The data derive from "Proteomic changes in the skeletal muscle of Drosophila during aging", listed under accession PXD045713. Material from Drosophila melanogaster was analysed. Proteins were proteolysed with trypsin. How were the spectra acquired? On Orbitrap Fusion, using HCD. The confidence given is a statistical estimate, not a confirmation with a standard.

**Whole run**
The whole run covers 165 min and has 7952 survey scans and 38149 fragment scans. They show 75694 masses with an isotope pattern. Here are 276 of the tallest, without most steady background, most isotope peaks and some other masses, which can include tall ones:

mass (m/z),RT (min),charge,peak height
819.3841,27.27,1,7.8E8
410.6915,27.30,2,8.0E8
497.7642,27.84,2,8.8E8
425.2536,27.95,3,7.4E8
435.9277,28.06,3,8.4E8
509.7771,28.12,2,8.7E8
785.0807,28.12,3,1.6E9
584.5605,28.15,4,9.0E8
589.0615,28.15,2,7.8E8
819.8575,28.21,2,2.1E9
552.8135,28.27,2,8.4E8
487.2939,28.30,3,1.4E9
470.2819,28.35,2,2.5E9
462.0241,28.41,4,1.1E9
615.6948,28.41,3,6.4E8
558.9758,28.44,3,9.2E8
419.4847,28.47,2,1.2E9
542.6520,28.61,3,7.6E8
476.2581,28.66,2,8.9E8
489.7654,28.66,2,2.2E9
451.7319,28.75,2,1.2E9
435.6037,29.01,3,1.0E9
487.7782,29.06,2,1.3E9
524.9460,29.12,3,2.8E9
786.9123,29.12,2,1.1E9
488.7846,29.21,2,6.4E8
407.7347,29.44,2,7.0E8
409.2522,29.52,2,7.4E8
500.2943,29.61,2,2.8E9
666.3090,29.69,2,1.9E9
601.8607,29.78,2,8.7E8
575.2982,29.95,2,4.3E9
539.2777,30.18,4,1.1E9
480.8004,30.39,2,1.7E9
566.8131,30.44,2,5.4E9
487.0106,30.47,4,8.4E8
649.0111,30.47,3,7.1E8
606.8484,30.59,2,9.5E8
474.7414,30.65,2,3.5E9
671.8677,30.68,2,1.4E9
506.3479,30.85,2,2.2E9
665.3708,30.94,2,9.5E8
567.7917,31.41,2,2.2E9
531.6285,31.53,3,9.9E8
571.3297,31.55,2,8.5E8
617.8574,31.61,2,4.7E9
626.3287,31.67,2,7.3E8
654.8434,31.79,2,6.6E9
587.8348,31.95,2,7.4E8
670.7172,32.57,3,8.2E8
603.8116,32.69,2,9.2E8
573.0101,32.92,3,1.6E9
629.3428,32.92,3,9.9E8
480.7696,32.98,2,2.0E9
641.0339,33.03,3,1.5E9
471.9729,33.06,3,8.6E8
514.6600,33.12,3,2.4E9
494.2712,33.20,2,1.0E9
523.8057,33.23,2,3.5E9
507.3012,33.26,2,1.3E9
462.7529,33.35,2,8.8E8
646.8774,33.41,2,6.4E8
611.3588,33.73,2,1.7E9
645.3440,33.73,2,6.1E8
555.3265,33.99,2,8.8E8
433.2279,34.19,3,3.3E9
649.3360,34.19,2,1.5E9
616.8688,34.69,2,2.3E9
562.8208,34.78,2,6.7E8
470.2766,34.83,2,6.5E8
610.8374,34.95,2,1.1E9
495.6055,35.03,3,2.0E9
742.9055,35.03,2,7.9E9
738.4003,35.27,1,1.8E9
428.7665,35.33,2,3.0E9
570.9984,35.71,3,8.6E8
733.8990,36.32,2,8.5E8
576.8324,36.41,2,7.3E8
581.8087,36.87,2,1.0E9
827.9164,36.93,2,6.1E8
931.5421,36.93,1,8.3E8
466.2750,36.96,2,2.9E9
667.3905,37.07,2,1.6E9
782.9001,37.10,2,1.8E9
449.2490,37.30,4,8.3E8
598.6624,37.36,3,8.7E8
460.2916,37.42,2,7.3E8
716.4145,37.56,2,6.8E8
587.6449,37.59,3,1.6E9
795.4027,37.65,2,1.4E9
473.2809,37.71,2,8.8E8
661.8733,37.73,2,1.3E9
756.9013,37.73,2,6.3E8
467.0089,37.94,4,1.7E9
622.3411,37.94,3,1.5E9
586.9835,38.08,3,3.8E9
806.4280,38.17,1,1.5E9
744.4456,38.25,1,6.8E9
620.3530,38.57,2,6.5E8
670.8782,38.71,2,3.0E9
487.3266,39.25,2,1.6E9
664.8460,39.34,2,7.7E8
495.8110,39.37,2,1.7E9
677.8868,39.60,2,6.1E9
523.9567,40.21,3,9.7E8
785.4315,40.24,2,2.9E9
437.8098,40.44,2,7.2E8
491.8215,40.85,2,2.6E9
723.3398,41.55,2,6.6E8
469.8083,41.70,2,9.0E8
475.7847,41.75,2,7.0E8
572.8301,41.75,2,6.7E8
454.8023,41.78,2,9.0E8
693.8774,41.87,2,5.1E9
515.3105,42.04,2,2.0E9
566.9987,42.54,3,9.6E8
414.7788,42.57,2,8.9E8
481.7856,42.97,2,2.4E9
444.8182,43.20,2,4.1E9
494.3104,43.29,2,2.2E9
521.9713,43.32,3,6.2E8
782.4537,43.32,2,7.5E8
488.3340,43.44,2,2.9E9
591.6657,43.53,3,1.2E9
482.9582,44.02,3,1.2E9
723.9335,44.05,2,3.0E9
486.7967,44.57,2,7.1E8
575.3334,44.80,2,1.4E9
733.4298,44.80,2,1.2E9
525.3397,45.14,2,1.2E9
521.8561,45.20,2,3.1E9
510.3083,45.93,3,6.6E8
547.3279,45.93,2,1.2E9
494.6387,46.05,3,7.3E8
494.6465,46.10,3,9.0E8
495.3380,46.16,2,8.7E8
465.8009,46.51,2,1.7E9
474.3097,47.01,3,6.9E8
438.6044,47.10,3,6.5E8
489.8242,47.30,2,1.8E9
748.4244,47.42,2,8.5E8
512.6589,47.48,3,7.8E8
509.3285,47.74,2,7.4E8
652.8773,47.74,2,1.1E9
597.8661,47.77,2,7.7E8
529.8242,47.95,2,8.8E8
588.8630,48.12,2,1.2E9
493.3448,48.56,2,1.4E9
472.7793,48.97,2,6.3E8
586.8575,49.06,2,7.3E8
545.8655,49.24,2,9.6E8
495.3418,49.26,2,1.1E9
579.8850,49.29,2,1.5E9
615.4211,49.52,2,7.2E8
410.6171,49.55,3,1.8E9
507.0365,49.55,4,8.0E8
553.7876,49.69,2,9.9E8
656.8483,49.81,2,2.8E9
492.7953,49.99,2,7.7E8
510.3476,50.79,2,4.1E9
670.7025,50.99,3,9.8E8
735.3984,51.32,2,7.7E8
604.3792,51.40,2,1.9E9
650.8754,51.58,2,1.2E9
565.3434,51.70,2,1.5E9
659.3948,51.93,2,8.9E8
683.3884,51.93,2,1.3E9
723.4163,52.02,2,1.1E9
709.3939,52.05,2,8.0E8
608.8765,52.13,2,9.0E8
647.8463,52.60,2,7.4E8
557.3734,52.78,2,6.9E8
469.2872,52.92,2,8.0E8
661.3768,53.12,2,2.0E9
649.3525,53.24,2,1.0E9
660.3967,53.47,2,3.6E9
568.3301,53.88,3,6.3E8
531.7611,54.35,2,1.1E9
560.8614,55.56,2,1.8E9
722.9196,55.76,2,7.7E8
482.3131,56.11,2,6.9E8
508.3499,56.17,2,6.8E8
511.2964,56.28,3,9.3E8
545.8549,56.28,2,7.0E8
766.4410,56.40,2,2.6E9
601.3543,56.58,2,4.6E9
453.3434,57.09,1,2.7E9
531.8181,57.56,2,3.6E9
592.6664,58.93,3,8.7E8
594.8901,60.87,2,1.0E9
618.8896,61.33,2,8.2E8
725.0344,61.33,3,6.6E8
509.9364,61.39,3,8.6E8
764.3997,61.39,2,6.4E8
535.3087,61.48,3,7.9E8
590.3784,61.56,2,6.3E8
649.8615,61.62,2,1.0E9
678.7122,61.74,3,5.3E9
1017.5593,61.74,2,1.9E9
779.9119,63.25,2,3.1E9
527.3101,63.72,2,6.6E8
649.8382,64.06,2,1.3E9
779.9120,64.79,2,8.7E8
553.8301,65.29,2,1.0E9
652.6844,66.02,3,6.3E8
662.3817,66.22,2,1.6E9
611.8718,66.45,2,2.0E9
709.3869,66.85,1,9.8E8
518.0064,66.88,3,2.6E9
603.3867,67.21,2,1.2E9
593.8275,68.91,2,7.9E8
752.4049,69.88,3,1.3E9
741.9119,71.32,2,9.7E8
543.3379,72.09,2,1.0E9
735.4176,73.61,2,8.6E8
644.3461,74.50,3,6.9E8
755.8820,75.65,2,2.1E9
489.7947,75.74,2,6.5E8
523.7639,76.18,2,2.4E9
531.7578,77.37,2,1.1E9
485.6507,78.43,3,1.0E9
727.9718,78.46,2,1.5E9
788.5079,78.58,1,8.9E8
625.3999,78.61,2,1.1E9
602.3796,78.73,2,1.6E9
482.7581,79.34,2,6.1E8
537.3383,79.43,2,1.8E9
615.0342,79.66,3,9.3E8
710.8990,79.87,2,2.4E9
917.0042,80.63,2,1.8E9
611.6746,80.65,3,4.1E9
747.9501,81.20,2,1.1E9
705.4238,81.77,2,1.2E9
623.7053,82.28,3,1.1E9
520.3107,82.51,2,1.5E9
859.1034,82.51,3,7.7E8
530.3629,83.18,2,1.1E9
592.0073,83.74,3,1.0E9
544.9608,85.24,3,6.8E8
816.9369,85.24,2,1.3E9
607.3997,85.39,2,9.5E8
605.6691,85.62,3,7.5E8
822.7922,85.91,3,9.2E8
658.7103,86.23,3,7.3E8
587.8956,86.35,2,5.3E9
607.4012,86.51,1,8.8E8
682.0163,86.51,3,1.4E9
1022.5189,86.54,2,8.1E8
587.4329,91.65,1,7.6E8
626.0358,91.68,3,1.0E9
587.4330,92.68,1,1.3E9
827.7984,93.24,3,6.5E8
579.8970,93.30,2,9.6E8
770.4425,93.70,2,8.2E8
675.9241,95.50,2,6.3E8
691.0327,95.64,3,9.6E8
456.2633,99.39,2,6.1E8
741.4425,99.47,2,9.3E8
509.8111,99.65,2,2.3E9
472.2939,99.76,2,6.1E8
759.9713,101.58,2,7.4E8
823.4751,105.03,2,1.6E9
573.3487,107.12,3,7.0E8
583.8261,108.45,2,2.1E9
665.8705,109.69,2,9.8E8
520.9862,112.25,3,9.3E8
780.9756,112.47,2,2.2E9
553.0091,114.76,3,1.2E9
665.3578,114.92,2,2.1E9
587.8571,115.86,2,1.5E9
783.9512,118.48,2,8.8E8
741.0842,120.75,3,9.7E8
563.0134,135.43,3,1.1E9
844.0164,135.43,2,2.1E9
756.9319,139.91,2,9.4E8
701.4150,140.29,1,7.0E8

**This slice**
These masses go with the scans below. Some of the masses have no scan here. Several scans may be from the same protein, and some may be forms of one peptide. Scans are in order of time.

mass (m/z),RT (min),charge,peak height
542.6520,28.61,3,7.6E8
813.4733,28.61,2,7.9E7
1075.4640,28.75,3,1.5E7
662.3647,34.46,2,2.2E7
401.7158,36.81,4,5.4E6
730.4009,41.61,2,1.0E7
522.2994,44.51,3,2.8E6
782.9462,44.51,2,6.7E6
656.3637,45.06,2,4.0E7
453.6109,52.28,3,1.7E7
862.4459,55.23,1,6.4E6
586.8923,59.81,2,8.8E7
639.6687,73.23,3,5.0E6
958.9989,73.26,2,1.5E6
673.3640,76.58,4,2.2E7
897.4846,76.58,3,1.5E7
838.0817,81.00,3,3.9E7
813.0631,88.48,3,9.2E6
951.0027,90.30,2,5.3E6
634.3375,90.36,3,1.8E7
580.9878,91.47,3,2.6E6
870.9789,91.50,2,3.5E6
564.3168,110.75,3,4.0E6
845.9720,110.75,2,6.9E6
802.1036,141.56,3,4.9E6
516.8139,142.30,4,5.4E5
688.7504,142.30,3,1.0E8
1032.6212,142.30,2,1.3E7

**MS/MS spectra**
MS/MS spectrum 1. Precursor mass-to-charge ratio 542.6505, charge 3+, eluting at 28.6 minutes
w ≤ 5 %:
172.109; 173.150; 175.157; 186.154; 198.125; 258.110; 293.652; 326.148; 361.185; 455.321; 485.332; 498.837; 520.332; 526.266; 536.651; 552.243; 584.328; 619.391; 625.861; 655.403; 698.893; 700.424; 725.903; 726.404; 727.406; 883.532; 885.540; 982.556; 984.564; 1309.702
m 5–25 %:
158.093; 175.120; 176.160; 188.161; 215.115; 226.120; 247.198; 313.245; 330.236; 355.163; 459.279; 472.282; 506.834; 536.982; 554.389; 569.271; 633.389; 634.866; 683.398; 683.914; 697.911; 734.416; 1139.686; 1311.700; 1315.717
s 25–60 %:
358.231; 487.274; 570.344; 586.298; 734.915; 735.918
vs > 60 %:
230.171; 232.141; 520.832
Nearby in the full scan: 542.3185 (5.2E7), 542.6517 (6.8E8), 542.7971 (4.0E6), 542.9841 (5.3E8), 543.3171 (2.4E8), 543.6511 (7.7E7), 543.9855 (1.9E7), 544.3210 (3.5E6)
Top candidate: [TMT6plex]-QEPVK[TMT6plex]PQEGR (0.99)
Fragment assignments: 175.120 (y1), 232.141 (y2), 361.185 (y3), 586.298 (y5), 293.652 (y5^2), 472.282 (y6^2), 1139.686 (y8), 570.344 (y8^2), 634.866 (y9^2), 358.231 (b1), 487.274 (b2), 584.328 (b3), 683.398 (b4), 520.832 (b5^2), 633.389 (b7^2), 697.911 (b8^2), 158.093 (y1-NH3), 215.115 (y2-NH3), 569.271 (y5-NH3), 625.861 (y9-H2O^2), 330.236 (a1), 459.279 (a2), 655.403 (a4), 536.651 (precursor-H2O^3), 536.982 (precursor-NH3^3), 198.125 (internal-PQ-CO), 226.120 (internal-PQ), 258.110 (internal-QE), 355.163 (internal-PQE), 455.321 (internal-K[TMT6plex]P), 554.389 (internal-PVK[TMT6plex]), 230.171 (whole tag)

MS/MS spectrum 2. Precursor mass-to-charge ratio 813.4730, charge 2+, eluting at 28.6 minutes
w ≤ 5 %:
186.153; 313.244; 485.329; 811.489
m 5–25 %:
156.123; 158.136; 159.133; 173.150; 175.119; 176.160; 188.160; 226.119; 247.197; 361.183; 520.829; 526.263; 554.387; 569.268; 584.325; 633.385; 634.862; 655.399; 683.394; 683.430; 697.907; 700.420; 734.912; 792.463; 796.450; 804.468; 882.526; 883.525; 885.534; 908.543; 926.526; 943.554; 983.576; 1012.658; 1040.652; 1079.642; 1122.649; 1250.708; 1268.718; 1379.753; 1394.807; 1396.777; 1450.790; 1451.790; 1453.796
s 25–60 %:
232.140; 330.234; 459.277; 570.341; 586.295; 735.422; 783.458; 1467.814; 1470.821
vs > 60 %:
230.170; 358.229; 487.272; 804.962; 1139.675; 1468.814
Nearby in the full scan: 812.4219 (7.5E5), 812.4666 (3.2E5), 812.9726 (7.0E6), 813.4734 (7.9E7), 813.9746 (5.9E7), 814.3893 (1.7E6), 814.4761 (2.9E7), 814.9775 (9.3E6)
The same neutral mass as scan 1, in a different charge state and at about the same time. The peaks in common include scan 1's b8^2, y1, y2, y3, y5, y8, y8^2 and y9^2.
Top candidate: [TMT6plex]-QEPVK[TMT6plex]PQEGR (0.99)
Fragment assignments: 175.119 (y1), 232.140 (y2), 361.183 (y3), 586.295 (y5), 943.554 (y6), 1139.675 (y8), 570.341 (y8^2), 1268.718 (y9), 634.862 (y9^2), 358.229 (b1), 487.272 (b2), 584.325 (b3), 683.394 (b4), 1040.652 (b5), 520.829 (b5^2), 633.385 (b7^2), 1394.807 (b8), 697.907 (b8^2), 569.268 (y5-NH3), 926.526 (y6-NH3), 1122.649 (y8-NH3), 1250.708 (y9-H2O), 330.234 (a1), 459.277 (a2), 655.399 (a4), 1012.658 (a5), 804.468 (precursor-H2O^2), 804.962 (precursor-NH3^2), 226.119 (internal-PQ), 554.387 (internal-PVK[TMT6plex]), 683.430 (internal-EPVK[TMT6plex]), 908.543 (internal-PVK[TMT6plex]PQE), 230.170 (whole tag)

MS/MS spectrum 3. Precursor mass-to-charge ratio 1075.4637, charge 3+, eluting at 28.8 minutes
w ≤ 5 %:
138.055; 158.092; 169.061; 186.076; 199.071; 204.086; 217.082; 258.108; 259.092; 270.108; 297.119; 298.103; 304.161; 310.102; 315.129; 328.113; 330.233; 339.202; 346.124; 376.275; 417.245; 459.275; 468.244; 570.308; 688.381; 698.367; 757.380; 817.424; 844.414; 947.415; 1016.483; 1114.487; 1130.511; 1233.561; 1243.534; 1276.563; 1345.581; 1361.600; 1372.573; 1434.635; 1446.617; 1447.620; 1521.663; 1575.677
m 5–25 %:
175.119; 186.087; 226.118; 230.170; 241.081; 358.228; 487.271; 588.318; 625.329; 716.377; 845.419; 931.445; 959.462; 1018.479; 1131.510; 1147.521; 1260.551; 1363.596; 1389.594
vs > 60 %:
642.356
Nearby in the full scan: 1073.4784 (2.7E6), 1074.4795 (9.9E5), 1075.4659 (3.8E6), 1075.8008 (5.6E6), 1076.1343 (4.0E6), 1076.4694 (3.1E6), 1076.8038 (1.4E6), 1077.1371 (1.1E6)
Top candidate: [TMT6plex]-QETQENGDEEGQESASEESSSDPQLER (0.99)
Fragment assignments: 175.119 (y1), 304.161 (y2), 417.245 (y3), 642.356 (y5), 757.380 (y6), 844.414 (y7), 931.445 (y8), 1018.479 (y9), 1147.521 (y10), 1276.563 (y11), 1363.596 (y12), 1434.635 (y13), 1521.663 (y14), 358.228 (b1), 487.271 (b2), 588.318 (b3), 716.377 (b4), 845.419 (b5), 959.462 (b6), 1016.483 (b7), 1131.510 (b8), 1260.551 (b9), 1389.594 (b10), 1446.617 (b11), 158.092 (y1-NH3), 625.329 (y5-NH3), 1345.581 (y12-H2O), 570.308 (b3-H2O), 698.367 (b4-H2O), 1114.487 (b8-NH3), 1243.534 (b9-NH3), 1372.573 (b10-NH3), 330.233 (a1), 459.275 (a2), 688.381 (a4), 817.424 (a5), 1361.600 (a10), 186.087 (internal-GQ), 199.071 (internal-ES-H2O), 217.082 (internal-ES), 226.118 (internal-PQ), 241.081 (internal-EE-H2O), 258.108 (internal-QE), 259.092 (internal-EE), 297.119 (internal-EGQ-H2O), 315.129 (internal-EGQ), 328.113 (internal-SEE-H2O), 339.202 (internal-PQL), 346.124 (internal-SEE), 468.244 (internal-PQLE), 230.170 (whole tag), 1447.620 (b11 iso1)

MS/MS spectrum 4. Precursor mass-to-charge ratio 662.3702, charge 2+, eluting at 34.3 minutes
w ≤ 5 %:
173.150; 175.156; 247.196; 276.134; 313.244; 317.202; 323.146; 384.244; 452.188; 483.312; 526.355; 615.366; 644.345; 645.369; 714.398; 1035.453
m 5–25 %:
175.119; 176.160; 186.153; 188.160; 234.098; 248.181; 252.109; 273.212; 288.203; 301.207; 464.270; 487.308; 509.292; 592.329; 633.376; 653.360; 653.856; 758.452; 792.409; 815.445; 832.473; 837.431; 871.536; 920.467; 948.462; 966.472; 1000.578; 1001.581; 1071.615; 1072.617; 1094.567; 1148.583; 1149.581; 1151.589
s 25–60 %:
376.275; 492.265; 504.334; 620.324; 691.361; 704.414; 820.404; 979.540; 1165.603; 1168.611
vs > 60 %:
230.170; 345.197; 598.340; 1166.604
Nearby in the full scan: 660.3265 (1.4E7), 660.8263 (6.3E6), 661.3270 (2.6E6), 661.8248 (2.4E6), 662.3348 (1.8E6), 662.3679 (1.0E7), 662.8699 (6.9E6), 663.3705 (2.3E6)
Top candidate: [TMT6plex]-DFQAEQK[TMT6plex] (0.99)
Fragment assignments: 376.275 (y1), 504.334 (y2), 633.376 (y3), 704.414 (y4), 832.473 (y5), 979.540 (y6), 345.197 (b1), 492.265 (b2), 620.324 (b3), 691.361 (b4), 820.404 (b5), 948.462 (b6), 487.308 (y2-NH3), 615.366 (y3-H2O), 815.445 (y5-NH3), 317.202 (a1), 464.270 (a2), 592.329 (a3), 792.409 (a5), 920.467 (a6), 653.360 (precursor-H2O^2), 653.856 (precursor-NH3^2), 276.134 (internal-FQ), 230.170 (whole tag)

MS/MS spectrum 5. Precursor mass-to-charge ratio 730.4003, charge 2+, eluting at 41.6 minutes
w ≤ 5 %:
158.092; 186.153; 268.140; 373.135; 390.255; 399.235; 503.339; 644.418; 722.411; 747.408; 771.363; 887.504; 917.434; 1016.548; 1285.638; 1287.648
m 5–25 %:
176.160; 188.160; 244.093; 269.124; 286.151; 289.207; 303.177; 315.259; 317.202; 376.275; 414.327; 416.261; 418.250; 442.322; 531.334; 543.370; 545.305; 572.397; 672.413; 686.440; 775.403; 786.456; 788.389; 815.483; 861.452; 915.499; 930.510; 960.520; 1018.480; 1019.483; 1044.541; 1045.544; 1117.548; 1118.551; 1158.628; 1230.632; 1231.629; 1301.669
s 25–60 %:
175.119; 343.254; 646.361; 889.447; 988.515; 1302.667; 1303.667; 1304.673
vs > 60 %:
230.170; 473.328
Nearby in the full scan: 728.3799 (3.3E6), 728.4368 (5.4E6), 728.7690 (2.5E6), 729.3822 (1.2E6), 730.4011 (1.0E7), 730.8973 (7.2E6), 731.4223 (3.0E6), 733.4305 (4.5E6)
Top candidate: [TMT6plex]-LVTENEELQR (0.99)
Fragment assignments: 175.119 (y1), 303.177 (y2), 416.261 (y3), 545.305 (y4), 788.389 (y6), 917.434 (y7), 1018.480 (y8), 1117.548 (y9), 343.254 (b1), 442.322 (b2), 543.370 (b3), 672.413 (b4), 786.456 (b5), 915.499 (b6), 1044.541 (b7), 158.092 (y1-NH3), 286.151 (y2-NH3), 399.235 (y3-NH3), 771.363 (y6-NH3), 315.259 (a1), 414.327 (a2), 644.418 (a4), 887.504 (a6), 1016.548 (a7), 373.135 (internal-ENE), 230.170 (whole tag), 1019.483 (y8 iso1), 1045.544 (b7 iso1), 1118.551 (y9 iso1)

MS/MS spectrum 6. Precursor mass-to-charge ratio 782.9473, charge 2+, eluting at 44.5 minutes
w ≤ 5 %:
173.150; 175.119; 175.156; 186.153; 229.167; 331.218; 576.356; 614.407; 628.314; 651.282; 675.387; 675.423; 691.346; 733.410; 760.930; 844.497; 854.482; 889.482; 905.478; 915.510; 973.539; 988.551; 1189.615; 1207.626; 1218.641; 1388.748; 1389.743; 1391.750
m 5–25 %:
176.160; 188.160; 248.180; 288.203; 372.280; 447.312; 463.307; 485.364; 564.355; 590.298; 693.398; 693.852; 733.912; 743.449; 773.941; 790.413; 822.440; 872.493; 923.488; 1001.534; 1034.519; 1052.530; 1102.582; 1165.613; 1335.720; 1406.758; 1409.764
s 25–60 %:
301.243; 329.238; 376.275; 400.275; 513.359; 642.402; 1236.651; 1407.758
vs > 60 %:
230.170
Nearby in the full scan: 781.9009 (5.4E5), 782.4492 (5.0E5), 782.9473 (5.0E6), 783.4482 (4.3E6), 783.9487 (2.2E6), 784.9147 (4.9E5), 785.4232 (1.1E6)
Top candidate: [TMT6plex]-VAIETEETSK[TMT6plex] (0.99)
Fragment assignments: 376.275 (y1), 463.307 (y2), 564.355 (y3), 693.398 (y4), 822.440 (y5), 923.488 (y6), 1052.530 (y7), 1165.613 (y8), 1236.651 (y9), 329.238 (b1), 400.275 (b2), 513.359 (b3), 642.402 (b4), 743.449 (b5), 872.493 (b6), 1001.534 (b7), 1102.582 (b8), 1189.615 (b9), 675.387 (y4-H2O), 905.478 (y6-H2O), 1034.519 (y7-H2O), 1218.641 (y9-H2O), 854.482 (b6-H2O), 301.243 (a1), 372.280 (a2), 485.364 (a3), 614.407 (a4), 844.497 (a6), 973.539 (a7), 773.941 (precursor-H2O^2), 230.170 (whole tag)
Probably co-isolated: [TMT6plex]-TSGDTVVVEAK[TMT6plex]/2 at m/z 782.45, with 447.312 (y2), 576.356 (y3), 590.298 (b4), 675.423 (y4), 691.346 (b5), 790.413 (b6), 889.482 (b7), 988.551 (b8)

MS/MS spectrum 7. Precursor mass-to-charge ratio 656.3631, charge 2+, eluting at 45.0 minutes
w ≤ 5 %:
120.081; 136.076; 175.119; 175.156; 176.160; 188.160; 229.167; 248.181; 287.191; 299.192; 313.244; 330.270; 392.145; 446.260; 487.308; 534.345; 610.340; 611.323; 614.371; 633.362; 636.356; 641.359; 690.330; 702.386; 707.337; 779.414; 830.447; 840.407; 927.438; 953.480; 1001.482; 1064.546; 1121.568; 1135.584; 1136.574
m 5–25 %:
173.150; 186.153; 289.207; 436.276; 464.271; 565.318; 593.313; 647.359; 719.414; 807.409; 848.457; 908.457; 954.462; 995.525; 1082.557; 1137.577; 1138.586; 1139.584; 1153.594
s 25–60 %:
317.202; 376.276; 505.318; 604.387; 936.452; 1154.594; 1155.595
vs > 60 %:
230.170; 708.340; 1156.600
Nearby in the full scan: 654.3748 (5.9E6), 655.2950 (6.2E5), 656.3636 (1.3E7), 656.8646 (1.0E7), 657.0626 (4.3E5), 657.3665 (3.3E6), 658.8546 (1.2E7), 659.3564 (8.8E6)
Top candidate: unidentified

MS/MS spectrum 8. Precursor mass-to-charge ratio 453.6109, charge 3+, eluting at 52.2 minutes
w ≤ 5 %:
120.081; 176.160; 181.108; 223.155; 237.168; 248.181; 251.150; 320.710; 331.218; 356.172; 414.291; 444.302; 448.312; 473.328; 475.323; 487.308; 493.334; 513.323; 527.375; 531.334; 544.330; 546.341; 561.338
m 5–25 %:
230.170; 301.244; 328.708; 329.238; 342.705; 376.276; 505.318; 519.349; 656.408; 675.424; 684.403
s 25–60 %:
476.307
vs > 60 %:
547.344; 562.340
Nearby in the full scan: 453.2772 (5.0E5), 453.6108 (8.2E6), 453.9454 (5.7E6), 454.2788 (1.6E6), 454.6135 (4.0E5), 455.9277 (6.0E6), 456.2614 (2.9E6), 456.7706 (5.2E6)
Top candidate: [TMT6plex]-VFAHIGEK[TMT6plex] (0.99)
Fragment assignments: 376.276 (y1), 505.318 (y2), 562.340 (y3), 675.424 (y4), 329.238 (b1), 476.307 (b2), 547.344 (b3), 684.403 (b4), 342.705 (b4^2), 487.308 (y2-H2O), 544.330 (y3-H2O), 301.244 (a1), 448.312 (a2), 519.349 (a3), 656.408 (a4), 223.155 (internal-HI-CO), 251.150 (internal-HI), 356.172 (internal-FAH), 120.081 (imm F), 230.170 (whole tag)

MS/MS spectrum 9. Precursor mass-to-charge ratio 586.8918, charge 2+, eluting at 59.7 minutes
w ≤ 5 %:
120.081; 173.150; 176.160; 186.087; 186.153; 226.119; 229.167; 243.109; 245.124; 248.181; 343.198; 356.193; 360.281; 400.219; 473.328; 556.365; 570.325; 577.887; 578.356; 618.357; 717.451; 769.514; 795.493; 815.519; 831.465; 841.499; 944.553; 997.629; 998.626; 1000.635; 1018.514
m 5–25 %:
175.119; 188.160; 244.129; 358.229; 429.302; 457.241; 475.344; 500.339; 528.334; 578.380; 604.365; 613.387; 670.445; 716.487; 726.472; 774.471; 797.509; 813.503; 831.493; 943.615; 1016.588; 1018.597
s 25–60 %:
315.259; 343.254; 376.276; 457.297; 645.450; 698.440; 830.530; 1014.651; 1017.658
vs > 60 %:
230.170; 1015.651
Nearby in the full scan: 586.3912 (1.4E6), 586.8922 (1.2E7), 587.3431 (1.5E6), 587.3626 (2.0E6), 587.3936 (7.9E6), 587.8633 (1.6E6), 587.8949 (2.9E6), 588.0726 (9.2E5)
Top candidate: [TMT6plex]-INAGLVK[TMT6plex] (0.85) / anything else (0.15)
Fragment assignments: 376.276 (y1), 475.344 (y2), 645.450 (y4), 716.487 (y5), 830.530 (y6), 343.254 (b1), 457.297 (b2), 528.334 (b3), 698.440 (b5), 797.509 (b6), 813.503 (y6-NH3), 315.259 (a1), 429.302 (a2), 500.339 (a3), 670.445 (a5), 769.514 (a6), 577.887 (precursor-H2O^2), 578.380 (precursor-NH3^2), 186.087 (internal-NA), 243.109 (internal-NAG), 356.193 (internal-NAGL), 230.170 (whole tag)

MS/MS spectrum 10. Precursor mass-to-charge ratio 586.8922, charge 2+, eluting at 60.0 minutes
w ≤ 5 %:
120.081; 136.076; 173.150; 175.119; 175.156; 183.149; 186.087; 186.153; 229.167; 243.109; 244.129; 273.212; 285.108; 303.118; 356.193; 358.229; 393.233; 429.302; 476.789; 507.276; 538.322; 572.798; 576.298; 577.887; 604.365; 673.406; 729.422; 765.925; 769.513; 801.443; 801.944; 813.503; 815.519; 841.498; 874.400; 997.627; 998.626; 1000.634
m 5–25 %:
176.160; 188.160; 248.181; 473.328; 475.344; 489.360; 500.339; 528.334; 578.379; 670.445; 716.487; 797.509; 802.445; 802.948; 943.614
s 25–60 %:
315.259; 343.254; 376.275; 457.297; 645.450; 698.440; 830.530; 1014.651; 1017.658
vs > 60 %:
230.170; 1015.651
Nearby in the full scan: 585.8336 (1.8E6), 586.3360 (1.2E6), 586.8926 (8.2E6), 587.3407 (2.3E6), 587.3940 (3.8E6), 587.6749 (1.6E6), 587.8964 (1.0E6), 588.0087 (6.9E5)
Same precursor as scan 9 and at about the same time. The peaks in common include scan 9's b3, b5, b6, y1, y2, y4, y5 and y6.
Top candidate: [TMT6plex]-INAGLVK[TMT6plex] (0.90)
Fragment assignments: 376.275 (y1), 475.344 (y2), 645.450 (y4), 716.487 (y5), 830.530 (y6), 343.254 (b1), 457.297 (b2), 528.334 (b3), 698.440 (b5), 797.509 (b6), 813.503 (y6-NH3), 315.259 (a1), 429.302 (a2), 500.339 (a3), 670.445 (a5), 769.513 (a6), 577.887 (precursor-H2O^2), 578.379 (precursor-NH3^2), 186.087 (internal-NA), 243.109 (internal-NAG), 356.193 (internal-NAGL), 230.170 (whole tag)

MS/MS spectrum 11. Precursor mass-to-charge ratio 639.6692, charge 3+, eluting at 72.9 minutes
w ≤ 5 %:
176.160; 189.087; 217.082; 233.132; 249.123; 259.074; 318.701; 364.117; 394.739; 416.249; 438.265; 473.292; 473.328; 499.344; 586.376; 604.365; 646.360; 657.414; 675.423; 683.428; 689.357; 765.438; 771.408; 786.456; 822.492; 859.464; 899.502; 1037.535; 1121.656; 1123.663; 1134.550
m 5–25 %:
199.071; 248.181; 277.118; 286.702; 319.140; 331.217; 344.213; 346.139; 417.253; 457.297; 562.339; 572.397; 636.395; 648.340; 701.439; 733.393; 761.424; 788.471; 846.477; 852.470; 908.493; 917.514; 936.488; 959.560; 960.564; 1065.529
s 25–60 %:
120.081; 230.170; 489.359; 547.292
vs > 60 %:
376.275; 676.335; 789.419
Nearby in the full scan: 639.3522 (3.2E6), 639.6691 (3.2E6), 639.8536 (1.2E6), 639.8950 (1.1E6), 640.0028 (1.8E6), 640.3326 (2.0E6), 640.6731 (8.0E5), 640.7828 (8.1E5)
Top candidate: [TMT6plex]-TTDEIFESEM[Oxidation]LK[TMT6plex] (0.99)
Fragment assignments: 376.275 (y1), 489.359 (y2), 636.395 (y3), 318.701 (y3^2), 765.438 (y4), 852.470 (y5), 331.217 (b1), 547.292 (b3), 676.335 (b4), 789.419 (b5), 936.488 (b6), 1065.529 (b7), 572.397 (y3-CH4SO), 286.702 (y3-CH4SO^2), 701.439 (y4-CH4SO), 788.471 (y5-CH4SO), 917.514 (y6-CH4SO), 771.408 (b5-H2O), 1134.550 (b8-H2O), 648.340 (a4), 761.424 (a5), 908.493 (a6), 1037.535 (a7), 189.087 (internal-TD-CO), 199.071 (internal-TD-H2O), 217.082 (internal-TD), 249.123 (internal-FE-CO), 277.118 (internal-FE), 364.117 (internal-SEM[Oxidation]), 120.081 (imm F), 230.170 (whole tag)

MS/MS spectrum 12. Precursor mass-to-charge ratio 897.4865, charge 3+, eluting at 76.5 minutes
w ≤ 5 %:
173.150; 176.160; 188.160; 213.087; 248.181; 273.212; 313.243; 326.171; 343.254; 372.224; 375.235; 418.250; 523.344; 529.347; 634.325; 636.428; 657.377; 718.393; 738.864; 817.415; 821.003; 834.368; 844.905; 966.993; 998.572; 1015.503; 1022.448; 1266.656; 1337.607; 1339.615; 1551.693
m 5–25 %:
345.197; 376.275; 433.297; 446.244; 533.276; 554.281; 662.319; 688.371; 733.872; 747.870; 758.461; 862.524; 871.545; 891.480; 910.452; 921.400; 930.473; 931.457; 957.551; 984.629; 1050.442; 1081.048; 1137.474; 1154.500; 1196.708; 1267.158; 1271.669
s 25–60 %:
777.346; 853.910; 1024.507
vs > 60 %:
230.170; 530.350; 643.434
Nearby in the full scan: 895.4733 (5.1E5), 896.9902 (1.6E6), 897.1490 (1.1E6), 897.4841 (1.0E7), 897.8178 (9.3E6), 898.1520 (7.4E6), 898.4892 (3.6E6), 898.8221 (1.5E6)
Top candidate: [TMT6plex]-DTSEDGSESK[TMT6plex]PDLIDLPGK[TMT6plex] (0.99)
Fragment assignments: 376.275 (y1), 433.297 (y2), 530.350 (y3), 643.434 (y4), 758.461 (y5), 871.545 (y6), 984.629 (y7), 1196.708 (y9), 821.003 (y11^2), 957.551 (y14^2), 345.197 (b1), 446.244 (b2), 533.276 (b3), 662.319 (b4), 777.346 (b5), 834.368 (b6), 921.400 (b7), 1050.442 (b8), 1137.474 (b9), 747.870 (b10^2), 853.910 (b12^2), 910.452 (b13^2), 966.993 (b14^2), 1024.507 (b15^2), 1081.048 (b16^2), 738.864 (b10-H2O^2), 844.905 (b12-H2O^2), 1015.503 (b15-H2O^2), 418.250 (a2), 634.325 (a4), 1022.448 (a8), 891.480 (precursor-H2O^3), 213.087 (internal-PD), 326.171 (internal-PDL), 554.281 (internal-PDLID), 657.377 (internal-SK[TMT6plex]PD), 230.170 (whole tag)
Probably co-isolated: [TMT6plex]-LTEDENPELFK[TMT6plex]/2 at m/z 896.99, with 523.344 (y2), 636.428 (y3), 688.371 (b4), 817.415 (b5), 862.524 (y5), 931.457 (b6)

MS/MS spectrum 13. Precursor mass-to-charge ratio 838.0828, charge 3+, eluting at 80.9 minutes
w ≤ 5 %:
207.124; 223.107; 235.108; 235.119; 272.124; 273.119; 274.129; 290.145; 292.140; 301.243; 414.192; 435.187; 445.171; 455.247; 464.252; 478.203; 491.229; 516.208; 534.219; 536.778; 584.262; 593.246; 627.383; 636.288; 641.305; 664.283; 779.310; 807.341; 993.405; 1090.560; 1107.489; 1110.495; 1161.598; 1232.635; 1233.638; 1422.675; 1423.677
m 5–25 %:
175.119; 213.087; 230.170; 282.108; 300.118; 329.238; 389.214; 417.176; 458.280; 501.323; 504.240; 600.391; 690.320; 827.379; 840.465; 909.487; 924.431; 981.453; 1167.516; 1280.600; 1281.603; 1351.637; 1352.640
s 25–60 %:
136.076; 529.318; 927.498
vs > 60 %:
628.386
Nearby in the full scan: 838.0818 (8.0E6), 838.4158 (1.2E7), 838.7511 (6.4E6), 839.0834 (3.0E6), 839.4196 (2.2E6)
Top candidate: [TMT6plex]-VEAVPDSYAALGEGPHWDVDR (0.99)
Fragment assignments: 175.119 (y1), 290.145 (y2), 389.214 (y3), 504.240 (y4), 690.320 (y5), 827.379 (y6), 414.192 (y6^2), 924.431 (y7), 981.453 (y8), 491.229 (y8^2), 1110.495 (y9), 1167.516 (y10), 584.262 (y10^2), 1280.600 (y11), 1351.637 (y12), 1422.675 (y13), 329.238 (b1), 458.280 (b2), 529.318 (b3), 628.386 (b4), 840.465 (b6), 927.498 (b7), 1090.560 (b8), 1161.598 (b9), 1232.635 (b10), 273.119 (y2-NH3), 909.487 (b7-H2O), 301.243 (a1), 501.323 (a3), 600.391 (a4), 207.124 (internal-PH-CO), 213.087 (internal-PD), 235.108 (internal-YA), 235.119 (internal-PH), 282.108 (internal-PDS-H2O), 292.140 (internal-GPH), 300.118 (internal-PDS), 516.208 (internal-WDVD), 534.219 (internal-PDSYA), 136.076 (imm Y), 230.170 (whole tag), 1233.638 (b10 iso1), 1281.603 (y11 iso1), 1352.640 (y12 iso1), 1423.677 (y13 iso1)

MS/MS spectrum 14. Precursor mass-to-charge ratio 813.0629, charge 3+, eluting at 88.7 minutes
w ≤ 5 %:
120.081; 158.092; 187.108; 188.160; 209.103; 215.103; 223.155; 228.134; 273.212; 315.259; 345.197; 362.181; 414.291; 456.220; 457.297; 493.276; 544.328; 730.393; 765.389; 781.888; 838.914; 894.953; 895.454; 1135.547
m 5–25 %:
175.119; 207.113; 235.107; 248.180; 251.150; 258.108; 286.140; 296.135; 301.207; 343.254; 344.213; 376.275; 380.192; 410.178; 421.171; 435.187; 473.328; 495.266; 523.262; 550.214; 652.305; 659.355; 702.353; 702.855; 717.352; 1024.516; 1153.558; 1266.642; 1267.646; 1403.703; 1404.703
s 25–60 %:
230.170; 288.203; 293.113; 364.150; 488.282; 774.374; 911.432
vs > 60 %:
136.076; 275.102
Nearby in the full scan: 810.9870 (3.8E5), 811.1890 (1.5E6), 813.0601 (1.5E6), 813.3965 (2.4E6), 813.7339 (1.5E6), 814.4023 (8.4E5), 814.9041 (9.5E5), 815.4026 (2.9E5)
Top candidate: [Acetyl]-SYAADVLNSAHLELHGGGDAELR (0.99)
Fragment assignments: 175.119 (y1), 288.203 (y2), 488.282 (y4), 717.352 (y7), 774.374 (y8), 911.432 (y9), 456.220 (y9^2), 1024.516 (y10), 1153.558 (y11), 1266.642 (y12), 1403.703 (y13), 702.353 (y13^2), 894.953 (y17^2), 293.113 (b2), 364.150 (b3), 435.187 (b4), 550.214 (b5), 158.092 (y1-NH3), 1135.547 (y11-H2O), 275.102 (b2-H2O), 187.108 (internal-DV-CO), 207.113 (internal-YA-CO), 209.103 (internal-AH), 215.103 (internal-DV), 223.155 (internal-HL-CO), 228.134 (internal-LN), 235.107 (internal-YA), 251.150 (internal-HL), 258.108 (internal-AAD), 286.140 (internal-ADV), 296.135 (internal-SAH), 362.181 (internal-HLE-H2O), 380.192 (internal-HLE), 410.178 (internal-NSAH), 421.171 (internal-YAAD), 493.276 (internal-HLEL), 136.076 (imm Y), 702.855 (y13^2 iso1), 895.454 (y17^2 iso1), 1267.646 (y12 iso1), 1404.703 (y13 iso1)

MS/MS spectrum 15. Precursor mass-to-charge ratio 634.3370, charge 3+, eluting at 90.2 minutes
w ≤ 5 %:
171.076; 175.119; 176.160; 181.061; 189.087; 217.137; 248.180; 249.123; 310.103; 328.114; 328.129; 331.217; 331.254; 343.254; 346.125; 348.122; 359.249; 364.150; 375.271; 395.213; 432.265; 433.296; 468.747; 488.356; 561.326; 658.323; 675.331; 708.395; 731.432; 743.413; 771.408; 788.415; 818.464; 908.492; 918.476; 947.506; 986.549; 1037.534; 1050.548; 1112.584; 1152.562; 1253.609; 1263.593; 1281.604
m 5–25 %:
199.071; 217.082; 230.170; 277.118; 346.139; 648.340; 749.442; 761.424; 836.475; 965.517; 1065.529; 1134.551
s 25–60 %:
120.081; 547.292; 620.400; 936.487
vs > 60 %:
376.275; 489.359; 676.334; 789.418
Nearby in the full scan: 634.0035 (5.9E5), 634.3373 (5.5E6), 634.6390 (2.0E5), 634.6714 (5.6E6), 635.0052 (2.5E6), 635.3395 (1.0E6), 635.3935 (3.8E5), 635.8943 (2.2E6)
Relative to scan 11, the neutral mass is about 16.00 Da lighter. Shared peaks include that scan's b1, b3, b4, b5, b6, b7, y1 and y2. Shifted by that mass: scan 11's y3 to 620.400, y4 to 749.442, y5 to 836.475.
Top candidate: [TMT6plex]-TTDEIFESEMLK[TMT6plex] (0.99)
Fragment assignments: 376.275 (y1), 489.359 (y2), 620.400 (y3), 749.442 (y4), 836.475 (y5), 965.517 (y6), 1112.584 (y7), 331.217 (b1), 432.265 (b2), 547.292 (b3), 676.334 (b4), 789.418 (b5), 936.487 (b6), 1065.529 (b7), 1152.562 (b8), 1281.604 (b9), 359.249 (y1-NH3), 731.432 (y4-H2O), 818.464 (y5-H2O), 947.506 (y6-H2O), 658.323 (b4-H2O), 771.408 (b5-H2O), 918.476 (b6-H2O), 1134.551 (b8-H2O), 1263.593 (b9-H2O), 648.340 (a4), 761.424 (a5), 908.492 (a6), 1037.534 (a7), 1253.609 (a9), 189.087 (internal-TD-CO), 199.071 (internal-TD-H2O), 217.082 (internal-TD), 249.123 (internal-FE-CO), 277.118 (internal-FE), 328.114 (internal-TDE-H2O), 346.125 (internal-TDE), 346.139 (internal-FES-H2O), 348.122 (internal-SEM), 364.150 (internal-FES), 120.081 (imm F), 230.170 (whole tag)

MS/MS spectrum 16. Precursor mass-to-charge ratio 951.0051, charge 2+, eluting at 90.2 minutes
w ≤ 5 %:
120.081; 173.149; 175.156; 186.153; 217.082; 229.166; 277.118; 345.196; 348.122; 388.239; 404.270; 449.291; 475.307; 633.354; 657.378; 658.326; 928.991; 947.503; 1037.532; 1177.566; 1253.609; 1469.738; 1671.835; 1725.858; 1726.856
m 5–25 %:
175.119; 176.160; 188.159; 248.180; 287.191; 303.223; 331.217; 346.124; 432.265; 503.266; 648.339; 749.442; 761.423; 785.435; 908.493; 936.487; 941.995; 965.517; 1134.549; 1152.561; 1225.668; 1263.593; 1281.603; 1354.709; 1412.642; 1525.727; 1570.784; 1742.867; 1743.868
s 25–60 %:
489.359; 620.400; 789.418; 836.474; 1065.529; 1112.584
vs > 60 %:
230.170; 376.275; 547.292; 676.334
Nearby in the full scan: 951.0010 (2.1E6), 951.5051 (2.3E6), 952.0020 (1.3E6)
Same neutral mass as scan 15, at another charge and at about the same time. Recurring here: that scan's b9, y1, y2, y3, y4, y5, y6 and y7.
Top candidate: [TMT6plex]-TTDEIFESEMLK[TMT6plex] (0.99)
Fragment assignments: 376.275 (y1), 489.359 (y2), 620.400 (y3), 749.442 (y4), 836.474 (y5), 965.517 (y6), 1112.584 (y7), 1225.668 (y8), 1354.709 (y9), 1469.738 (y10), 1570.784 (y11), 331.217 (b1), 432.265 (b2), 547.292 (b3), 676.334 (b4), 789.418 (b5), 936.487 (b6), 1065.529 (b7), 1152.561 (b8), 1281.603 (b9), 1412.642 (b10), 1525.727 (b11), 947.503 (y6-H2O), 658.326 (b4-H2O), 1134.549 (b8-H2O), 1263.593 (b9-H2O), 303.223 (a1), 404.270 (a2), 648.339 (a4), 761.423 (a5), 908.493 (a6), 1037.532 (a7), 1253.609 (a9), 941.995 (precursor-H2O^2), 217.082 (internal-TD), 277.118 (internal-FE), 346.124 (internal-TDE), 348.122 (internal-SEM), 120.081 (imm F), 230.170 (whole tag)

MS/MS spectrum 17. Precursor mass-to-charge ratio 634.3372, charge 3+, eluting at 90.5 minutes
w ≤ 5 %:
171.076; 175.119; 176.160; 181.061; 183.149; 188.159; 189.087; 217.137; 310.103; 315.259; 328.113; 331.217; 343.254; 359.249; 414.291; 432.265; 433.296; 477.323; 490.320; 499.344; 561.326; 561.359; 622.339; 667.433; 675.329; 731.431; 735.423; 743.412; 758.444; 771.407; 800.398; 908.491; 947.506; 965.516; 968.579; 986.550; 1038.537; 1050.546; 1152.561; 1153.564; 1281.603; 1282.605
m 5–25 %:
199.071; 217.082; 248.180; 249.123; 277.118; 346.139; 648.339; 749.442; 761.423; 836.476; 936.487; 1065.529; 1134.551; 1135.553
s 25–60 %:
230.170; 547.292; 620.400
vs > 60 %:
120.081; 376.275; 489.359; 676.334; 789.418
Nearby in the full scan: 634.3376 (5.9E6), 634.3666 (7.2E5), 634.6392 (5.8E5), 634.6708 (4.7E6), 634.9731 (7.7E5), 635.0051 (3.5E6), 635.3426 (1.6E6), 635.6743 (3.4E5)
The same precursor as scan 15 and at about the same time. The peaks in common include scan 15's b8, b9, y1, y2, y3, y4, y5 and y6.
Top candidate: [TMT6plex]-TTDEIFESEMLK[TMT6plex] (0.99)
Fragment assignments: 376.275 (y1), 489.359 (y2), 620.400 (y3), 749.442 (y4), 836.476 (y5), 965.516 (y6), 331.217 (b1), 432.265 (b2), 547.292 (b3), 676.334 (b4), 789.418 (b5), 936.487 (b6), 1065.529 (b7), 1152.561 (b8), 1281.603 (b9), 359.249 (y1-NH3), 731.431 (y4-H2O), 947.506 (y6-H2O), 771.407 (b5-H2O), 1134.551 (b8-H2O), 648.339 (a4), 761.423 (a5), 908.491 (a6), 189.087 (internal-TD-CO), 199.071 (internal-TD-H2O), 217.082 (internal-TD), 249.123 (internal-FE-CO), 277.118 (internal-FE), 120.081 (imm F), 230.170 (whole tag), 1135.553 (b8-H2O iso1), 1153.564 (b8 iso1)

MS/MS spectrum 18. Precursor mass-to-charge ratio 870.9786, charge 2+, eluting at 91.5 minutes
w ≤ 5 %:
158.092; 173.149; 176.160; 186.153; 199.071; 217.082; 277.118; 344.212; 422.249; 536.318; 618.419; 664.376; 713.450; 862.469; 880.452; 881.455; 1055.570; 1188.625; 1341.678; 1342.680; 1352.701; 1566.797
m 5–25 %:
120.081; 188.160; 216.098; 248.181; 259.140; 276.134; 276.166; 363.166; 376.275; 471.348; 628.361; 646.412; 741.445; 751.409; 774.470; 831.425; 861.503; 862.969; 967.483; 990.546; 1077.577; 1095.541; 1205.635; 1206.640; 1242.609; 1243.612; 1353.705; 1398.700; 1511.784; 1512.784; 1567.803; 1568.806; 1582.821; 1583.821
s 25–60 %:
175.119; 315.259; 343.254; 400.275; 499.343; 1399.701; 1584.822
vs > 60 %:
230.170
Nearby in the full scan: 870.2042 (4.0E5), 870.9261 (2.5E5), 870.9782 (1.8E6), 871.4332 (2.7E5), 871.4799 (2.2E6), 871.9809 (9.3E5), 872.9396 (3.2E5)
Top candidate: [TMT6plex]-LGVFQSESQFITR (0.99)
Fragment assignments: 175.119 (y1), 276.166 (y2), 536.318 (y4), 664.376 (y5), 751.409 (y6), 880.452 (y7), 967.483 (y8), 1095.541 (y9), 1242.609 (y10), 1341.678 (y11), 1398.700 (y12), 343.254 (b1), 400.275 (b2), 499.343 (b3), 646.412 (b4), 774.470 (b5), 861.503 (b6), 990.546 (b7), 1077.577 (b8), 1205.635 (b9), 1352.701 (b10), 158.092 (y1-NH3), 259.140 (y2-NH3), 315.259 (a1), 471.348 (a3), 618.419 (a4), 862.469 (precursor-NH3^2), 199.071 (internal-SE-H2O), 216.098 (internal-QS), 217.082 (internal-SE), 276.134 (internal-FQ), 363.166 (internal-FQS), 120.081 (imm F), 230.170 (whole tag), 862.969 (precursor-NH3^2 iso1), 1206.640 (b9 iso1), 1243.612 (y10 iso1), 1342.680 (y11 iso1), 1353.705 (b10 iso1)

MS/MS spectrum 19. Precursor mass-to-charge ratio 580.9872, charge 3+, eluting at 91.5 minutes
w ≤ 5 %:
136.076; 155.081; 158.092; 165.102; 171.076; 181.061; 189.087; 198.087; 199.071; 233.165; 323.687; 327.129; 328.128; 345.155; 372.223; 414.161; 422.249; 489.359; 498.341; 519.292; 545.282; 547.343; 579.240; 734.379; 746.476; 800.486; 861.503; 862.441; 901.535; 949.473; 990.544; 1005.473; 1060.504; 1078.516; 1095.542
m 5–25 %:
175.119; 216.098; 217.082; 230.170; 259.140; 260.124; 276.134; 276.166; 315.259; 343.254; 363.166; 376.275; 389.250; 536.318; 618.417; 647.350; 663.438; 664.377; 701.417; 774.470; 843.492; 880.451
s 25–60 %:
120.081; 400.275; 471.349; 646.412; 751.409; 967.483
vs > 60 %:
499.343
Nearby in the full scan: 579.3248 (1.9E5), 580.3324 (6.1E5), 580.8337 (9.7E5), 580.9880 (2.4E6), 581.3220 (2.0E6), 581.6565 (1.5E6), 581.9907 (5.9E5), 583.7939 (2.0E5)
Same neutral mass as scan 18, at another charge and at about the same time. Shared peaks include scan 18's y1, y2, y4, y5, y6, y7, y8 and y9.
Top candidate: [TMT6plex]-LGVFQSESQFITR (0.99)
Fragment assignments: 175.119 (y1), 276.166 (y2), 389.250 (y3), 536.318 (y4), 664.377 (y5), 751.409 (y6), 880.451 (y7), 967.483 (y8), 1095.542 (y9), 343.254 (b1), 400.275 (b2), 499.343 (b3), 646.412 (b4), 774.470 (b5), 861.503 (b6), 990.544 (b7), 158.092 (y1-NH3), 259.140 (y2-NH3), 372.223 (y3-NH3), 519.292 (y4-NH3), 647.350 (y5-NH3), 323.687 (y5-H2O^2), 734.379 (y6-NH3), 862.441 (y7-H2O), 949.473 (y8-H2O), 1078.516 (y9-NH3), 843.492 (b6-H2O), 315.259 (a1), 471.349 (a3), 618.417 (a4), 746.476 (a5), 189.087 (internal-SE-CO), 198.087 (internal-QS-H2O), 199.071 (internal-SE-H2O), 216.098 (internal-QS), 217.082 (internal-SE), 276.134 (internal-FQ), 345.155 (internal-FQS-H2O), 363.166 (internal-FQS), 120.081 (imm F), 230.170 (whole tag)

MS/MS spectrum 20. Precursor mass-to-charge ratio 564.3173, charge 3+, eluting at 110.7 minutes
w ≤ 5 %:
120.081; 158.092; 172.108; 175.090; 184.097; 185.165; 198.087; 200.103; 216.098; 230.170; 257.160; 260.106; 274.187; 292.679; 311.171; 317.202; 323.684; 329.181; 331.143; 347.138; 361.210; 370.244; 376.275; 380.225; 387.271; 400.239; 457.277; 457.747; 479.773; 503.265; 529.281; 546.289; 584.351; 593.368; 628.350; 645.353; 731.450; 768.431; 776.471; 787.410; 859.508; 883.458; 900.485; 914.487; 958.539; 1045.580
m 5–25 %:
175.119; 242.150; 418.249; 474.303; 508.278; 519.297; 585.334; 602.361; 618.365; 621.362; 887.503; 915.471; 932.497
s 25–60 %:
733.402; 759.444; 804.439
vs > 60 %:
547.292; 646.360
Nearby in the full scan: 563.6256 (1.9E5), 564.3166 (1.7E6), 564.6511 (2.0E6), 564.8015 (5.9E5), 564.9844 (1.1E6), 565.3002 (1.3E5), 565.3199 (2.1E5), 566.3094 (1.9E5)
Top candidate: [TMT6plex]-STEVLQAMQSLVR (0.99)
Fragment assignments: 175.119 (y1), 274.187 (y2), 387.271 (y3), 474.303 (y4), 602.361 (y5), 733.402 (y6), 804.439 (y7), 932.497 (y8), 1045.580 (y9), 317.202 (b1), 418.249 (b2), 547.292 (b3), 646.360 (b4), 759.444 (b5), 887.503 (b6), 958.539 (b7), 158.092 (y1-NH3), 257.160 (y2-NH3), 370.244 (y3-NH3), 457.277 (y4-NH3), 584.351 (y5-H2O), 585.334 (y5-NH3), 292.679 (y5-H2O^2), 787.410 (y7-NH3), 914.487 (y8-H2O), 915.471 (y8-NH3), 457.747 (y8-H2O^2), 400.239 (b2-H2O), 529.281 (b3-H2O), 628.350 (b4-H2O), 519.297 (a3), 618.365 (a4), 731.450 (a5), 859.508 (a6), 172.108 (internal-QA-CO), 198.087 (internal-QS-H2O), 200.103 (internal-QA), 216.098 (internal-QS), 242.150 (internal-LQ), 260.106 (internal-MQ), 311.171 (internal-QSL-H2O), 329.181 (internal-QSL), 331.143 (internal-QAM), 347.138 (internal-MQS), 230.170 (whole tag)

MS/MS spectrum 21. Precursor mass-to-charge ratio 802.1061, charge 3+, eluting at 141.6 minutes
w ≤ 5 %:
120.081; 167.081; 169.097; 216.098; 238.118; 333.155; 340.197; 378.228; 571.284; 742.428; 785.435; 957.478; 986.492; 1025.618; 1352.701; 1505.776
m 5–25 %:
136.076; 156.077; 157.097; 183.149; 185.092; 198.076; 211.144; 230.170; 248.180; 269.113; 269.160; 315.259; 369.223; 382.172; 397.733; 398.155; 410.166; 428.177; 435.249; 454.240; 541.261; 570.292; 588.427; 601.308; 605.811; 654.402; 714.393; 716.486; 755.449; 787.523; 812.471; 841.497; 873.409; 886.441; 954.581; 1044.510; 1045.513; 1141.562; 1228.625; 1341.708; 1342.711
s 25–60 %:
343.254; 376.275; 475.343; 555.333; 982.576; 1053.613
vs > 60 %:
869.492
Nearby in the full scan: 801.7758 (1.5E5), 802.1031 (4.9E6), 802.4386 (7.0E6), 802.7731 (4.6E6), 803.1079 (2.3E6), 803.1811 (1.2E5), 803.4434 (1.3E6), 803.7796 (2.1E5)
Top candidate: [TMT6plex]-LPDVTGGLAPLPSAGDLFNALH (0.99)
Fragment assignments: 156.077 (y1), 269.160 (y2), 340.197 (y3), 454.240 (y4), 601.308 (y5), 714.393 (y6), 886.441 (y8), 957.478 (y9), 1044.510 (y10), 1141.562 (y11), 571.284 (y11^2), 343.254 (b1), 555.333 (b3), 654.402 (b4), 755.449 (b5), 812.471 (b6), 869.492 (b7), 982.576 (b8), 1053.613 (b9), 315.259 (a1), 841.497 (a7), 954.581 (a8), 1025.618 (a9), 157.097 (internal-PS-CO), 167.081 (internal-PS-H2O), 169.097 (internal-AP), 183.149 (internal-PL-CO), 185.092 (internal-PS), 211.144 (internal-PL), 216.098 (internal-TGG), 333.155 (internal-FNA), 428.177 (internal-PSAGD), 541.261 (internal-PSAGDL), 120.081 (imm F), 230.170 (whole tag), 1045.513 (y10 iso1)

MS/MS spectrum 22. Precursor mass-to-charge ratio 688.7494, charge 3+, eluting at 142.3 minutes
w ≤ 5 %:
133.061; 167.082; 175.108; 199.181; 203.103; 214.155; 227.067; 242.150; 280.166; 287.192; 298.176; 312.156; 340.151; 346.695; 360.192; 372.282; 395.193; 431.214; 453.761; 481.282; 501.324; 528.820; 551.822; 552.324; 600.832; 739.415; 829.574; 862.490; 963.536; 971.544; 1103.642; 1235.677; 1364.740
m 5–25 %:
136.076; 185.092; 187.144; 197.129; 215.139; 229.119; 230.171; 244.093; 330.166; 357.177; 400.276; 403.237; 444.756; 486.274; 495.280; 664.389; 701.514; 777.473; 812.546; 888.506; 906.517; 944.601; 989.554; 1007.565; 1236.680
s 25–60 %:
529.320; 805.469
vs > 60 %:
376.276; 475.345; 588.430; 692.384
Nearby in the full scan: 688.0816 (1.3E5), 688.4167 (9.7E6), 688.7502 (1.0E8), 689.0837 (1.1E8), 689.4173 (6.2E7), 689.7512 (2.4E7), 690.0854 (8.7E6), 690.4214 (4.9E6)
Top candidate: [TMT6plex]-GLEYLTTIDQLLVK[TMT6plex] (0.99)
Fragment assignments: 376.276 (y1), 475.345 (y2), 588.430 (y3), 701.514 (y4), 829.574 (y5), 944.601 (y6), 287.192 (b1), 400.276 (b2), 529.320 (b3), 692.384 (b4), 805.469 (b5), 906.517 (b6), 1007.565 (b7), 1235.677 (b9), 812.546 (y5-NH3), 888.506 (b6-H2O), 989.554 (b7-H2O), 372.282 (a2), 501.324 (a3), 664.389 (a4), 777.473 (a5), 175.108 (internal-TT-CO), 185.092 (internal-TT-H2O), 187.144 (internal-LT-CO), 197.129 (internal-LT-H2O), 203.103 (internal-TT), 214.155 (internal-QL-CO), 215.139 (internal-LT), 229.119 (internal-ID), 242.150 (internal-QL), 244.093 (internal-DQ), 312.156 (internal-TID-H2O), 330.166 (internal-TID), 357.177 (internal-IDQ), 431.214 (internal-TTID), 136.076 (imm Y), 230.171 (whole tag), 1236.680 (b9 iso1)

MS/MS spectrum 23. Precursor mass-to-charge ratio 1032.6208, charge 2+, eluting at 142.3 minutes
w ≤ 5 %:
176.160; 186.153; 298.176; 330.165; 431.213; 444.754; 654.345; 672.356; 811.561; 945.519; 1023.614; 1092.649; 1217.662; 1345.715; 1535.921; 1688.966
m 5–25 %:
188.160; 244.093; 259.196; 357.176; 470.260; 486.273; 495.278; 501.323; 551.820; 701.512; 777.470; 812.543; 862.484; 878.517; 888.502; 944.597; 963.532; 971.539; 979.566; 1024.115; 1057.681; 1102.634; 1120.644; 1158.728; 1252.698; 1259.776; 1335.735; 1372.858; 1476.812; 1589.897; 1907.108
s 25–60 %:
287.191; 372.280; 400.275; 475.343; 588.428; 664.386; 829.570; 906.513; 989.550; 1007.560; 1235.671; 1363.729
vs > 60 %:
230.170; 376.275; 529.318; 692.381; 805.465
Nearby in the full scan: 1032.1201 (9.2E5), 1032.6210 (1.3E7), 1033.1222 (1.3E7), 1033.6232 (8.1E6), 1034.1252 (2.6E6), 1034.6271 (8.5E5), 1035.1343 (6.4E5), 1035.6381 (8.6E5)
Same neutral mass as scan 22, in a different charge state and at about the same time. The peaks in common include that scan's b7, b9, y1, y2, y3, y4, y5 and y6.
Top candidate: [TMT6plex]-GLEYLTTIDQLLVK[TMT6plex] (0.99)
Fragment assignments: 376.275 (y1), 475.343 (y2), 588.428 (y3), 701.512 (y4), 829.570 (y5), 944.597 (y6), 1057.681 (y7), 1158.728 (y8), 1259.776 (y9), 1372.858 (y10), 1535.921 (y11), 287.191 (b1), 400.275 (b2), 529.318 (b3), 692.381 (b4), 805.465 (b5), 906.513 (b6), 1007.560 (b7), 1120.644 (b8), 1235.671 (b9), 1363.729 (b10), 1476.812 (b11), 1589.897 (b12), 1688.966 (b13), 812.543 (y5-NH3), 888.502 (b6-H2O), 989.550 (b7-H2O), 1102.634 (b8-H2O), 1217.662 (b9-H2O), 1345.715 (b10-H2O), 259.196 (a1), 372.280 (a2), 501.323 (a3), 664.386 (a4), 777.470 (a5), 878.517 (a6), 979.566 (a7), 1092.649 (a8), 1335.735 (a10), 1023.614 (precursor-H2O^2), 1024.115 (precursor-NH3^2), 244.093 (internal-DQ), 330.165 (internal-TID), 357.176 (internal-IDQ), 431.213 (internal-TTID), 470.260 (internal-IDQL), 230.170 (whole tag)

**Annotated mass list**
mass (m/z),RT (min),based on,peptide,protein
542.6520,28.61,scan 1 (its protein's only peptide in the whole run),[TMT6plex]-QEPVK[TMT6plex]PQEGR,Rho1 (rests on one peptide)
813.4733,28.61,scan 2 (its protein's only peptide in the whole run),[TMT6plex]-QEPVK[TMT6plex]PQEGR,Rho1 (rests on one peptide)
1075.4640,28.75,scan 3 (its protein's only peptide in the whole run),[TMT6plex]-QETQENGDEEGQESASEESSSDPQLER,shi-RB (rests on one peptide)
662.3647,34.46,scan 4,[TMT6plex]-DFQAEQK[TMT6plex],"Uncharacterized protein, isoform A (Q9W039)"
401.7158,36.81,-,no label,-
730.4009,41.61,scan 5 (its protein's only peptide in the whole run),[TMT6plex]-LVTENEELQR,GABA-B-R1 (rests on one peptide)
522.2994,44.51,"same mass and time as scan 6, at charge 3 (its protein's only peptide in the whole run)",[TMT6plex]-VAIETEETSK[TMT6plex],Abhd18 (rests on one peptide)
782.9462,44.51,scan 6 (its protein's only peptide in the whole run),[TMT6plex]-VAIETEETSK[TMT6plex],Abhd18 (rests on one peptide)
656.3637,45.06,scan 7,no label,-
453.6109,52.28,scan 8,[TMT6plex]-VFAHIGEK[TMT6plex],"Uncharacterized protein, isoform A (Q9W039)"
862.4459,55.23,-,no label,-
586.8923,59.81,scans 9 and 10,[TMT6plex]-INAGLVK[TMT6plex],Ptpa
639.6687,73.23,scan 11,[TMT6plex]-TTDEIFESEM[Oxidation]LK[TMT6plex],Ptpa
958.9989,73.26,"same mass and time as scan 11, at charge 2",[TMT6plex]-TTDEIFESEM[Oxidation]LK[TMT6plex],Ptpa
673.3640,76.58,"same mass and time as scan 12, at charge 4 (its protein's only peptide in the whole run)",[TMT6plex]-DTSEDGSESK[TMT6plex]PDLIDLPGK[TMT6plex],Rcc1 (rests on one peptide)
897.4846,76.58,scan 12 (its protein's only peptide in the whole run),[TMT6plex]-DTSEDGSESK[TMT6plex]PDLIDLPGK[TMT6plex],Rcc1 (rests on one peptide)
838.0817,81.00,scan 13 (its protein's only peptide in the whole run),[TMT6plex]-VEAVPDSYAALGEGPHWDVDR,Smp-30 (rests on one peptide)
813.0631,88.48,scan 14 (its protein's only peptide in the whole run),[Acetyl]-SYAADVLNSAHLELHGGGDAELR,Sps1 (rests on one peptide)
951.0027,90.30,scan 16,[TMT6plex]-TTDEIFESEMLK[TMT6plex],Ptpa
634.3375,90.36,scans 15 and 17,[TMT6plex]-TTDEIFESEMLK[TMT6plex],Ptpa
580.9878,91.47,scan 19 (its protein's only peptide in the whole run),[TMT6plex]-LGVFQSESQFITR,Alpha-galactosidase (Q7K127) (rests on one peptide)
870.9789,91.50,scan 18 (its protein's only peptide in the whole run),[TMT6plex]-LGVFQSESQFITR,Alpha-galactosidase (Q7K127) (rests on one peptide)
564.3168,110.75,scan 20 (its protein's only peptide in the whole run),[TMT6plex]-STEVLQAMQSLVR,Vps24 (rests on one peptide)
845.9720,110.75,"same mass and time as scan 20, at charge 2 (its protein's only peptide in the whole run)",[TMT6plex]-STEVLQAMQSLVR,Vps24 (rests on one peptide)
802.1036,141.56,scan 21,[TMT6plex]-LPDVTGGLAPLPSAGDLFNALH,"Uncharacterized protein, isoform A (Q9W039)"
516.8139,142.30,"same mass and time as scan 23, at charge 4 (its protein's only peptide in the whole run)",[TMT6plex]-GLEYLTTIDQLLVK[TMT6plex],scramb1 (rests on one peptide)
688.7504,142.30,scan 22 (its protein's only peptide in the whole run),[TMT6plex]-GLEYLTTIDQLLVK[TMT6plex],scramb1 (rests on one peptide)
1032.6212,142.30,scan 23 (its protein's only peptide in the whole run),[TMT6plex]-GLEYLTTIDQLLVK[TMT6plex],scramb1 (rests on one peptide)

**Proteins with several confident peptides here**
- Scans 4, 8 and 21: 3 peptides of Uncharacterized protein, isoform A (Dmel\CG9018, Q9W039). These scans cover residues 88-95, 308-314 and 354-375 of its 375 residues.
- Scans 9, 10, 11, 15, 16 and 17: 2 peptides of Serine/threonine-protein phosphatase 2A activator (Ptpa, Q9VQQ0). These scans cover residues 53-64 and 276-282 of its 398 residues.